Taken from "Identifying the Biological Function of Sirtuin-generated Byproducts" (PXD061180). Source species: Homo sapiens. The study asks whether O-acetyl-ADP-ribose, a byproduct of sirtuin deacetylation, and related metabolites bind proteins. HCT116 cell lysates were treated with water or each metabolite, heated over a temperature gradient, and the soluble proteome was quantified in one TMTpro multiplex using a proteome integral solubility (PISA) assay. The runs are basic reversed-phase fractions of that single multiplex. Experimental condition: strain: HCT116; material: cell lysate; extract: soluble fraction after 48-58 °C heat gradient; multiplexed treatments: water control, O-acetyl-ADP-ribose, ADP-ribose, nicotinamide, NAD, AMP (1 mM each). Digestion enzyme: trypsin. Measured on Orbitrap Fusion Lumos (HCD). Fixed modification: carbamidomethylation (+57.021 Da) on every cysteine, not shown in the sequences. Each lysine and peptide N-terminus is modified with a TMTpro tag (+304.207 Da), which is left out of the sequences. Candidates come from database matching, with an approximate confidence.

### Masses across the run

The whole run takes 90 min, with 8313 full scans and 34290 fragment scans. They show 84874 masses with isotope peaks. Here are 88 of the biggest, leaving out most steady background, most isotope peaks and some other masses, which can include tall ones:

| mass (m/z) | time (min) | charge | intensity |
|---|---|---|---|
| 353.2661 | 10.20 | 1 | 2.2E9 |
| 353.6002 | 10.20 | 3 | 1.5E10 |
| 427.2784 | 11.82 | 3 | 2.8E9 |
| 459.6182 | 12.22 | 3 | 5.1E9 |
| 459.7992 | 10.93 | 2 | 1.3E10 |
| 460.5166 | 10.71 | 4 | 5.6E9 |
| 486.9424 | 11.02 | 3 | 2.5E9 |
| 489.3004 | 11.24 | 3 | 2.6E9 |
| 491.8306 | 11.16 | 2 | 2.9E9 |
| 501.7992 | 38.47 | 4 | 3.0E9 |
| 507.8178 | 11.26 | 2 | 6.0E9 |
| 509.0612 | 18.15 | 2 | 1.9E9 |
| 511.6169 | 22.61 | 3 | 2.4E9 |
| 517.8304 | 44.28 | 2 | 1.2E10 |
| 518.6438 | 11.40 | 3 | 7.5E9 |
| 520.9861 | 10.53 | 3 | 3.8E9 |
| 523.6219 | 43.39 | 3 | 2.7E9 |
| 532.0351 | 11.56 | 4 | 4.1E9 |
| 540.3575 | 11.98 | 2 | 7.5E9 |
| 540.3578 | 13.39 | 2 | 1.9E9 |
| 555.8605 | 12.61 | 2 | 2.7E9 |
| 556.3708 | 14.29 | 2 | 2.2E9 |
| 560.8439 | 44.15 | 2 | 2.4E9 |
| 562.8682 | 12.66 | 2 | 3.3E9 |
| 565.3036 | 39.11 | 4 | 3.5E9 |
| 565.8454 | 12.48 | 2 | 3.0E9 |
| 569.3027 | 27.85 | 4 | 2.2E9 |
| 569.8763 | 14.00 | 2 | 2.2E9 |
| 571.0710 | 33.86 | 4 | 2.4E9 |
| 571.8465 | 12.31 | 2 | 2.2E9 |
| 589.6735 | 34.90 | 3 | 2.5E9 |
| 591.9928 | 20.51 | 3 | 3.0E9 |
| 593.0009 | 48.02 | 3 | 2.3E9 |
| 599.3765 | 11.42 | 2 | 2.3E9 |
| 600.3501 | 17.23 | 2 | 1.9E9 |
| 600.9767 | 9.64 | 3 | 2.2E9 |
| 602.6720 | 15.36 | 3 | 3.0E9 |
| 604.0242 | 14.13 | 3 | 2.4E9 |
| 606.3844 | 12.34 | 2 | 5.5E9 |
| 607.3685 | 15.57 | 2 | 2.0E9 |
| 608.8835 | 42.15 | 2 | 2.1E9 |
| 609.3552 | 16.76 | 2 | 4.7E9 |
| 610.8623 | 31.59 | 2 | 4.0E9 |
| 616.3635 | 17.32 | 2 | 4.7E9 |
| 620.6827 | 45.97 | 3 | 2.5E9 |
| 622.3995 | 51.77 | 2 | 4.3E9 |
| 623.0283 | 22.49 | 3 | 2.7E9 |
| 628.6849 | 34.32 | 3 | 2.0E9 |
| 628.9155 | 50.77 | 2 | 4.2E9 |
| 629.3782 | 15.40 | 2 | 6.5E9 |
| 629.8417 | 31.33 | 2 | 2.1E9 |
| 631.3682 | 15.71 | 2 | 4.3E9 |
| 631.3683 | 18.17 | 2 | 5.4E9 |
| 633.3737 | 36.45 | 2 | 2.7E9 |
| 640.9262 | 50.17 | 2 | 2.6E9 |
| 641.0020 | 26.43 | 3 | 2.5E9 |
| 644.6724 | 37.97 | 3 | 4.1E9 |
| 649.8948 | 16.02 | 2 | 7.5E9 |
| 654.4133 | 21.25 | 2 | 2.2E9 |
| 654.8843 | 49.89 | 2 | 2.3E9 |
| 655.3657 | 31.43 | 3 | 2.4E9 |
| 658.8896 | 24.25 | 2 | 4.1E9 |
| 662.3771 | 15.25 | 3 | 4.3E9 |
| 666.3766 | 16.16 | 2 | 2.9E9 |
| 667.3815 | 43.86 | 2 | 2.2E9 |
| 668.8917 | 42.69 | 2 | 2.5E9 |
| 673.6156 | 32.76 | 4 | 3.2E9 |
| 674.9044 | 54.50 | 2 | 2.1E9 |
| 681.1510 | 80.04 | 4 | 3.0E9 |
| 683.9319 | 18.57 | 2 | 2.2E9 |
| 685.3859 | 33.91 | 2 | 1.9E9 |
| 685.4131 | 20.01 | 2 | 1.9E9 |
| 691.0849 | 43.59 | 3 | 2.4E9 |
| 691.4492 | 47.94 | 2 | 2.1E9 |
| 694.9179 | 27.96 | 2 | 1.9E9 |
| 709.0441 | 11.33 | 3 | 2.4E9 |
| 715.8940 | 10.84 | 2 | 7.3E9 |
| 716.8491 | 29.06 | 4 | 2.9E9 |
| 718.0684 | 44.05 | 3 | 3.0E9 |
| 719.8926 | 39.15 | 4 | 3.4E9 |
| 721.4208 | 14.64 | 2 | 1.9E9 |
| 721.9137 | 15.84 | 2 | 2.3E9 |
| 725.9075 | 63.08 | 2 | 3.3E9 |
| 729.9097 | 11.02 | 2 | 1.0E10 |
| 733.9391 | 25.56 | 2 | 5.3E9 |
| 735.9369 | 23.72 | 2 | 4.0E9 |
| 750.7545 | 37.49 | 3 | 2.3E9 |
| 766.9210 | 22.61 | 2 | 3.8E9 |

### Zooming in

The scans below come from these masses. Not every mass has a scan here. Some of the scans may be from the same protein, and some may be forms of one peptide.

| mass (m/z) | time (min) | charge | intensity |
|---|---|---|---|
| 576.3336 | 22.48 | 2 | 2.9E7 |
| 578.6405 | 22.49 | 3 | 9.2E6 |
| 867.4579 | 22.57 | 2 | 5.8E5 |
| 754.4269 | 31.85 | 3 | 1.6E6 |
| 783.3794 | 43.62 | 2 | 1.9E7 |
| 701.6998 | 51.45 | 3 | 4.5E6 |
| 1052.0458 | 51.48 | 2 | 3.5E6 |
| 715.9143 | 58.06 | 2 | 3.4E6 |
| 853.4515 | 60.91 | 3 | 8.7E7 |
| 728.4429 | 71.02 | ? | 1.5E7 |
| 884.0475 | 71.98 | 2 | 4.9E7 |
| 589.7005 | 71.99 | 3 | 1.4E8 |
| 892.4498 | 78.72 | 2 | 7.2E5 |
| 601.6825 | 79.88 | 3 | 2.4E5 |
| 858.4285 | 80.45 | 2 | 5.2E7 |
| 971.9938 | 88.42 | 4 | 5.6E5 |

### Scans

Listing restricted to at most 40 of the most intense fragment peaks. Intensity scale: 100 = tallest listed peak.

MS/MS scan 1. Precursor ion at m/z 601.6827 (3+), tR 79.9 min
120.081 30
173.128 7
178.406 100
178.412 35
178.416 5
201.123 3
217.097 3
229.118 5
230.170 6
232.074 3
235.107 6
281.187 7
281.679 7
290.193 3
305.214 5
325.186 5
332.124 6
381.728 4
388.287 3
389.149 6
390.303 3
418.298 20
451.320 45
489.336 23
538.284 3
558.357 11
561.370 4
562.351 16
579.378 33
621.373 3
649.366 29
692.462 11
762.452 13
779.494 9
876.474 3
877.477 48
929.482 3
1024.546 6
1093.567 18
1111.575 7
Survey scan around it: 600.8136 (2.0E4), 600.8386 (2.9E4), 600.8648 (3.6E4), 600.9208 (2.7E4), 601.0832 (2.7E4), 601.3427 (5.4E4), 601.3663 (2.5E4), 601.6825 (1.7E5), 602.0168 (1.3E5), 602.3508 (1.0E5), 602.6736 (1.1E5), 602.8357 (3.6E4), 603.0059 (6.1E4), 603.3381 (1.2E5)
Potential peptides:
1. IACLDFSLQK 0.99
Protein: T-complex protein 1 subunit alpha (TCP1, P17987)
Fragment ions: 451.32 -> y1; 579.38 -> y2; 290.19 -> y2 2+; 692.46 -> y3; 779.49 -> y4; 418.30 -> b1; 489.34 -> b2; 649.37 -> b3; 762.45 -> b4; 877.48 -> b5; 1024.55 -> b6; 1111.58 -> b7; 561.37 -> y2-H2O; 562.35 -> y2-NH3; 281.68 -> y2-NH3 2+; 1093.57 -> b7-H2O; 390.30 -> a1; 621.37 -> a3; 173.13 -> internal-SL-CO; 201.12 -> internal-SL; 217.10 -> internal-FS-H2O; 229.12 -> internal-LD; 232.07 -> internal-AC; 235.11 -> internal-FS; 389.15 -> internal-CLD; 120.08 -> Imm-F; 305.21 -> tag ion

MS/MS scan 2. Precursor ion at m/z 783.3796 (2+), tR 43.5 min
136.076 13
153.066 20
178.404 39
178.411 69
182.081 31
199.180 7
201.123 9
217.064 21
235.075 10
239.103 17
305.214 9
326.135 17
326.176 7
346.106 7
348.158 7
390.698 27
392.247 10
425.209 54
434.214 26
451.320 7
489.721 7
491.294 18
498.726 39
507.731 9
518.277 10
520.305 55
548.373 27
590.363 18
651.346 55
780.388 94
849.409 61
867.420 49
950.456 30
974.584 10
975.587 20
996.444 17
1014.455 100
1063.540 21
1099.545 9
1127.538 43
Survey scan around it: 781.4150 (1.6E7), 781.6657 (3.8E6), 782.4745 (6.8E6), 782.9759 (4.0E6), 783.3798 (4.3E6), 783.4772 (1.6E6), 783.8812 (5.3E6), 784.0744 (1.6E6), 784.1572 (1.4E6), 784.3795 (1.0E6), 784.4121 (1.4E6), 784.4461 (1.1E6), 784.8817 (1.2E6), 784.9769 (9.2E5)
Potential peptides:
1. SQMESM[Oxidation]LISGY 0.99
Protein: T-complex protein 1 subunit alpha (TCP1, P17987)
Fragment ions: 182.08 -> y1; 239.10 -> y2; 326.14 -> y3; 392.25 -> b1; 520.31 -> b2; 651.35 -> b3; 780.39 -> b4; 867.42 -> b5; 1014.46 -> b6; 1127.54 -> b7; 849.41 -> b5-H2O; 950.46 -> b6-CH4SO; 996.44 -> b6-H2O; 1063.54 -> b7-CH4SO; 1099.55 -> a7; 201.12 -> internal-IS; 217.06 -> internal-SM[Oxidation]-H2O; 235.08 -> internal-SM[Oxidation]; 348.16 -> internal-SM[Oxidation]L; 136.08 -> Imm-Y; 305.21 -> tag ion

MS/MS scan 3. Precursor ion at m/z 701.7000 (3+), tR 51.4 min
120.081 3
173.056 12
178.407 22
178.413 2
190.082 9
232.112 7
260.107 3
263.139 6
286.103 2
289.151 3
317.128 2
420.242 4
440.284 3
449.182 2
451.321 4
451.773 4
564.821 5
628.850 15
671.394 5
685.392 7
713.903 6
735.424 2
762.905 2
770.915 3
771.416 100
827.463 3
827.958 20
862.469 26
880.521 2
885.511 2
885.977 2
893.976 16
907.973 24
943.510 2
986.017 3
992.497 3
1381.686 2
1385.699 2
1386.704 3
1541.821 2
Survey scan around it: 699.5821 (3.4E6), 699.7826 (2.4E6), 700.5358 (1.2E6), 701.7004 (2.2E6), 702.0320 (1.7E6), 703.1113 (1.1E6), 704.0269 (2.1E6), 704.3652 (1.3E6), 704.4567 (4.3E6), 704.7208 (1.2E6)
Potential peptides:
1. DVNLRPEQLGDICVGN 0.99
Protein: 3-ketoacyl-CoA thiolase, peroxisomal (ACAA1, P09110)
Fragment ions: 190.08 -> y2; 289.15 -> y3; 449.18 -> y4; 420.24 -> b1; 451.77 -> b5 2+; 564.82 -> b7 2+; 628.85 -> b8 2+; 685.39 -> b9 2+; 713.90 -> b10 2+; 1541.82 -> b11; 771.42 -> b11 2+; 827.96 -> b12 2+; 907.97 -> b13 2+; 986.02 -> b15 2+; 173.06 -> y2-NH3; 885.51 -> b5-NH3; 762.91 -> b11-NH3 2+; 232.11 -> internal-CV-CO; 260.11 -> internal-CV; 317.13 -> internal-CVG

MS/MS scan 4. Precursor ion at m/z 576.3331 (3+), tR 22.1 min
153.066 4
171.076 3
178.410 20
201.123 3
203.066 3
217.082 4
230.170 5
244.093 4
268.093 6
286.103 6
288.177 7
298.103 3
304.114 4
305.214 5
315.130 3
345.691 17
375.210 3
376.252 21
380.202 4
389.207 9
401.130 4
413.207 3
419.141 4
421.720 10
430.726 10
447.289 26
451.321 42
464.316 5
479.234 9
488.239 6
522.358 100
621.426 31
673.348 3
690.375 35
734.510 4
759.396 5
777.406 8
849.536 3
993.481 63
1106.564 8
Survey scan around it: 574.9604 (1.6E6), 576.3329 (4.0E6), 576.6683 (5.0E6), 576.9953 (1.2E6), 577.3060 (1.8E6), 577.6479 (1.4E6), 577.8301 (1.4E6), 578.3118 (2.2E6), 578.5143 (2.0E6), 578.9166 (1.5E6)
Potential peptides:
1. AAQDSTDLVAK 0.99
Protein: T-complex protein 1 subunit alpha (TCP1, P17987)
Fragment ions: 451.32 -> y1; 522.36 -> y2; 621.43 -> y3; 734.51 -> y4; 849.54 -> y5; 376.25 -> b1; 447.29 -> b2; 690.38 -> b4; 777.41 -> b5; 993.48 -> b7; 1106.56 -> b8; 673.35 -> b4-NH3; 759.40 -> b5-H2O; 203.07 -> internal-DS; 217.08 -> internal-TD; 244.09 -> internal-QD; 286.10 -> internal-DST-H2O; 304.11 -> internal-DST; 315.13 -> internal-AQD; 419.14 -> internal-DSTD; 305.21 -> tag ion

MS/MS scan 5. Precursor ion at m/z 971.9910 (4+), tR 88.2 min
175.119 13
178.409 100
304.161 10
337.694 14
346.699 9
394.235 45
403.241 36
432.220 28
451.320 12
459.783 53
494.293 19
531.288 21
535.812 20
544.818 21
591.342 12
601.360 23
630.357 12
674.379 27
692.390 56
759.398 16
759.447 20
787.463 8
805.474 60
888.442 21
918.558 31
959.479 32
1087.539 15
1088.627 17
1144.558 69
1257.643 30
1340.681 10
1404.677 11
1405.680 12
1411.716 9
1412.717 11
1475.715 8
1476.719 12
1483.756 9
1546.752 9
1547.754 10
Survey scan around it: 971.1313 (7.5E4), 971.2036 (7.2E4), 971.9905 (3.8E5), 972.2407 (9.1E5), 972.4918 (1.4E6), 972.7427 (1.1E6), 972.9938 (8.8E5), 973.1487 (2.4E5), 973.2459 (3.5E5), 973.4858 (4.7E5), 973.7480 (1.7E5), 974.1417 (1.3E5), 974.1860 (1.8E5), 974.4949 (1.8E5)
Potential peptides:
1. ASGATILSTLANLEGEETFEAAM[Oxidation]LGQAEEVVQER 0.99
Protein: T-complex protein 1 subunit alpha (TCP1, P17987)
Fragment ions: 175.12 -> y1; 304.16 -> y2; 432.22 -> y3; 531.29 -> y4; 630.36 -> y5; 759.40 -> y6; 888.44 -> y7; 959.48 -> y8; 1087.54 -> y9; 1144.56 -> y10; 1257.64 -> y11; 1404.68 -> y12; 1475.72 -> y13; 1546.75 -> y14; 591.34 -> b4; 692.39 -> b5; 805.47 -> b6; 918.56 -> b7; 1340.68 -> y12-CH4SO; 1411.72 -> y13-CH4SO; 674.38 -> b5-H2O; 787.46 -> b6-H2O; 1088.63 -> b9-H2O; 1405.68 -> y12 13C; 1412.72 -> y13-CH4SO 13C; 1476.72 -> y13 13C; 1547.75 -> y14 13C

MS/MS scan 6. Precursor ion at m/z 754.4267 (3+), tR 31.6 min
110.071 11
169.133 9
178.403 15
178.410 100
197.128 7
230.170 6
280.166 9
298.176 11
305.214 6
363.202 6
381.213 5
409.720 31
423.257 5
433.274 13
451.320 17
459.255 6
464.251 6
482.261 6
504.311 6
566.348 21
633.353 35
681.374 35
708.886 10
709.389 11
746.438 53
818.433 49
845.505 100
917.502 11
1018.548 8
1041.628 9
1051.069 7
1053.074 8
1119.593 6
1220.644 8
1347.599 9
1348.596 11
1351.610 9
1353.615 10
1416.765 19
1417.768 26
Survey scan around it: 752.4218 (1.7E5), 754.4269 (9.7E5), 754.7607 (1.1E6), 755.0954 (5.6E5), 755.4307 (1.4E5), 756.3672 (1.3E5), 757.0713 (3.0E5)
Potential peptides:
1. QAEIVPVTTTVHDDK 0.99
Protein: 3-ketoacyl-CoA thiolase, peroxisomal (ACAA1, P09110)
Fragment ions: 451.32 -> y1; 566.35 -> y2; 681.37 -> y3; 818.43 -> y4; 409.72 -> y4 2+; 917.50 -> y5; 459.26 -> y5 2+; 1018.55 -> y6; 1119.59 -> y7; 1220.64 -> y8; 1416.77 -> y10; 708.89 -> y10 2+; 433.27 -> b1; 504.31 -> b2; 633.35 -> b3; 746.44 -> b4; 845.51 -> b5; 1041.63 -> b7; 169.13 -> internal-VP-CO; 197.13 -> internal-VP; 280.17 -> internal-PVT-H2O; 298.18 -> internal-PVT; 110.07 -> Imm-H; 305.21 -> tag ion; 709.39 -> y10 2+ 13C; 1417.77 -> y10 13C

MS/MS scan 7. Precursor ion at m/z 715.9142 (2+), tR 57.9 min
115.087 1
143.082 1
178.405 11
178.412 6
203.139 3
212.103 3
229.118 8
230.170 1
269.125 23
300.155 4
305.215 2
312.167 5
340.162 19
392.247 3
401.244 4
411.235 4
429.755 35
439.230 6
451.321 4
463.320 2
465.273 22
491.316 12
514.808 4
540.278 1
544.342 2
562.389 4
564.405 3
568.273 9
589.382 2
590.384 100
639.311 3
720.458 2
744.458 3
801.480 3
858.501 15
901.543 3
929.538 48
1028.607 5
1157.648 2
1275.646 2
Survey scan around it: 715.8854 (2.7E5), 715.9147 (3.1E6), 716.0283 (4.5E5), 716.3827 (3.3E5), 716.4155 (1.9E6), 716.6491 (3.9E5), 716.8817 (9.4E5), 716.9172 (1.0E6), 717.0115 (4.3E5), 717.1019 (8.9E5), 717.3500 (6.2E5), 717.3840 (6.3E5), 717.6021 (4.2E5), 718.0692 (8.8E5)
Potential peptides:
1. SVVPGGGAVEAAL 0.99
Protein: T-complex protein 1 subunit alpha (TCP1, P17987)
Fragment ions: 203.14 -> y2; 392.25 -> b1; 491.32 -> b2; 590.38 -> b3; 744.46 -> b5; 801.48 -> b6; 858.50 -> b7; 929.54 -> b8; 1028.61 -> b9; 1157.65 -> b10; 463.32 -> a2; 562.39 -> a3; 901.54 -> a8; 115.09 -> internal-AA-CO; 143.08 -> internal-AA; 212.10 -> internal-PGG; 229.12 -> internal-VE; 269.13 -> internal-PGGG; 300.16 -> internal-AVE; 340.16 -> internal-PGGGA; 439.23 -> internal-PGGGAV; 305.22 -> tag ion

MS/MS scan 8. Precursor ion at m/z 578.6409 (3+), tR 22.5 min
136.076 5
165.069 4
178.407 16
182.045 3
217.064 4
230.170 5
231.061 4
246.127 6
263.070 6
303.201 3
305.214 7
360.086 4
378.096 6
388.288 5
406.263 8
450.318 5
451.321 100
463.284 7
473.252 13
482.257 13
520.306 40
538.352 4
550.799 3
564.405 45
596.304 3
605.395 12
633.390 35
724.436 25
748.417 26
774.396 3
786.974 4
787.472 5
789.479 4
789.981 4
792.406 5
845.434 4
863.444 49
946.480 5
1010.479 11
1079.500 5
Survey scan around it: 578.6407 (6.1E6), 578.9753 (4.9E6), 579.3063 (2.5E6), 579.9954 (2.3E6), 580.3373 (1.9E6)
Potential peptides:
1. TGGIDDM[Oxidation]CLK 0.99
Protein: T-complex protein 1 subunit alpha (TCP1, P17987)
Fragment ions: 451.32 -> y1; 564.41 -> y2; 724.44 -> y3; 406.26 -> b1; 463.28 -> b2; 520.31 -> b3; 633.39 -> b4; 748.42 -> b5; 863.44 -> b6; 1010.48 -> b7; 845.43 -> b6-H2O; 946.48 -> b7-CH4SO; 605.40 -> a4; 231.06 -> internal-DD; 263.07 -> internal-DM[Oxidation]; 378.10 -> internal-DDM[Oxidation]; 305.21 -> tag ion

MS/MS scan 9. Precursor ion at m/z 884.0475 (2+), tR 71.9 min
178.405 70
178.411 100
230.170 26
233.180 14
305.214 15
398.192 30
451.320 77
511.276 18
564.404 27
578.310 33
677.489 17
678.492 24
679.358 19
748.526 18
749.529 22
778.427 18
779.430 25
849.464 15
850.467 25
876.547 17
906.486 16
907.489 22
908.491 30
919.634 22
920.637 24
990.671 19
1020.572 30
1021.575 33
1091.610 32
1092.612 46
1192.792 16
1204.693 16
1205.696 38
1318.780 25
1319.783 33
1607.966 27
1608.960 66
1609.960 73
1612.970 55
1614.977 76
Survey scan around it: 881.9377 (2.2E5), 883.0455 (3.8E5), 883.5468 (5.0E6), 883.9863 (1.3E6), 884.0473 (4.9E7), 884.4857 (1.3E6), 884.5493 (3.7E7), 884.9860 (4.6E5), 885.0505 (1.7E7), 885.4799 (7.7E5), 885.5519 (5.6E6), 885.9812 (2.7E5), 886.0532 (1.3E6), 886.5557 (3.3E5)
Potential peptides:
1. GTDTVAGLALIK 0.99
Protein: Nicotinamide phosphoribosyltransferase (NAMPT, P43490)
Fragment ions: 451.32 -> y1; 564.40 -> y2; 677.49 -> y3; 748.53 -> y4; 578.31 -> b3; 679.36 -> b4; 778.43 -> b5; 849.46 -> b6; 906.49 -> b7; 305.21 -> tag ion

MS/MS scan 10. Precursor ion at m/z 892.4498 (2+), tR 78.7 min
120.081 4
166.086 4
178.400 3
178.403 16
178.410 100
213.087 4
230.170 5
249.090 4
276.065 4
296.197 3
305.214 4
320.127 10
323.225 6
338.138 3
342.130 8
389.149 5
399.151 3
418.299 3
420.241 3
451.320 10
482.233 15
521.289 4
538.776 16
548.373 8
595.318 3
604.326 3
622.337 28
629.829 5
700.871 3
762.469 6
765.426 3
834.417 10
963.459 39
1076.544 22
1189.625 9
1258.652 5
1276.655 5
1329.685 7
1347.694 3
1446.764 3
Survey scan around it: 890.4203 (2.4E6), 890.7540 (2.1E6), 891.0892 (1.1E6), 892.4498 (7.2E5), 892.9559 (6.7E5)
Potential peptides:
1. DTTPDELLSAVM[Oxidation]TA 0.99
Protein: 3-ketoacyl-CoA thiolase, peroxisomal (ACAA1, P09110)
Fragment ions: 338.14 -> y3; 420.24 -> b1; 521.29 -> b2; 622.34 -> b3; 834.42 -> b5; 963.46 -> b6; 1076.54 -> b7; 1189.63 -> b8; 1276.66 -> b9; 1347.69 -> b10; 1446.76 -> b11; 320.13 -> y3-H2O; 604.33 -> b3-H2O; 1258.65 -> b9-H2O; 1329.69 -> b10-H2O; 342.13 -> internal-PDE; 305.21 -> tag ion

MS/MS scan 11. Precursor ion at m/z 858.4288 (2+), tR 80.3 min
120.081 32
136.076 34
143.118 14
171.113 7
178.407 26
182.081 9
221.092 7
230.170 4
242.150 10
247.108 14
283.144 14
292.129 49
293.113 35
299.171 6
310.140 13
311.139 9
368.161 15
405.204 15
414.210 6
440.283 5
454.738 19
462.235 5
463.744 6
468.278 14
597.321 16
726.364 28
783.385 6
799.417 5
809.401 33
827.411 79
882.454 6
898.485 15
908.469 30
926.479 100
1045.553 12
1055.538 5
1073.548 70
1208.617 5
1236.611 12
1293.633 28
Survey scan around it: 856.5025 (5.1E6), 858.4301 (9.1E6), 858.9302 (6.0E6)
Potential peptides:
1. YEETVFYGLQY 0.99
Protein: Nicotinamide phosphoribosyltransferase (NAMPT, P43490)
Fragment ions: 182.08 -> y1; 310.14 -> y2; 468.28 -> b1; 597.32 -> b2; 726.36 -> b3; 827.41 -> b4; 926.48 -> b5; 1073.55 -> b6; 1236.61 -> b7; 1293.63 -> b8; 292.13 -> y2-H2O; 293.11 -> y2-NH3; 462.24 -> y4-H2O; 809.40 -> b4-H2O; 908.47 -> b5-H2O; 1055.54 -> b6-H2O; 440.28 -> a1; 799.42 -> a4; 898.49 -> a5; 1045.55 -> a6; 1208.62 -> a7; 143.12 -> internal-GL-CO; 171.11 -> internal-GL; 221.09 -> internal-YG; 242.15 -> internal-LQ; 283.14 -> internal-FY-CO; 299.17 -> internal-GLQ; 311.14 -> internal-FY; 368.16 -> internal-FYG; 120.08 -> Imm-F; 136.08 -> Imm-Y

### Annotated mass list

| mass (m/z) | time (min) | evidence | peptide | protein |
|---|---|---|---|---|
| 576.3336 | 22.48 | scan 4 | AAQDSTDLVAK | TCP1 |
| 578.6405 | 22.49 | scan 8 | TGGIDDM[Oxidation]CLK | TCP1 |
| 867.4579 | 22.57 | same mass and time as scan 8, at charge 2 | TGGIDDM[Oxidation]CLK | TCP1 |
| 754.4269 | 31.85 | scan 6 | QAEIVPVTTTVHDDK | ACAA1 |
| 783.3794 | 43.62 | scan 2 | SQMESM[Oxidation]LISGY | TCP1 |
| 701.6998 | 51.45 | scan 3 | DVNLRPEQLGDICVGN | ACAA1 |
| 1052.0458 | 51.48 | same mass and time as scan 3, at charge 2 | DVNLRPEQLGDICVGN | ACAA1 |
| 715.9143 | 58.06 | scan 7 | SVVPGGGAVEAAL | TCP1 |
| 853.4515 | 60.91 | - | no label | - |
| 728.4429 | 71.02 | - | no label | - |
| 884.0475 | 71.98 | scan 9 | GTDTVAGLALIK | NAMPT |
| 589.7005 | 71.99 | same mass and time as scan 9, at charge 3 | GTDTVAGLALIK | NAMPT |
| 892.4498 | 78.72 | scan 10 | DTTPDELLSAVM[Oxidation]TA | ACAA1 |
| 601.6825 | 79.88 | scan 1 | IACLDFSLQK | TCP1 |
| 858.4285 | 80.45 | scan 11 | YEETVFYGLQY | NAMPT |
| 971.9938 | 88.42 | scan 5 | ASGATILSTLANLEGEETFEAAM[Oxidation]LGQAEEVVQER | TCP1 |

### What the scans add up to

- Scans 1, 2, 4, 5, 7 and 8: 6 peptides of T-complex protein 1 subunit alpha (TCP1, P17987). These scans cover residues 204-214, 234-243, 289-298, 322-355, 407-419 and 456-466 of its 556 residues.
- Scans 3, 6 and 10: 3 peptides of 3-ketoacyl-CoA thiolase, peroxisomal (ACAA1, P09110). These scans cover residues 58-71, 75-90 and 220-234 of its 424 residues.
- Scans 9 and 11: 2 peptides of Nicotinamide phosphoribosyltransferase (NAMPT, P43490). These scans cover residues 54-64 and 217-228 of its 491 residues.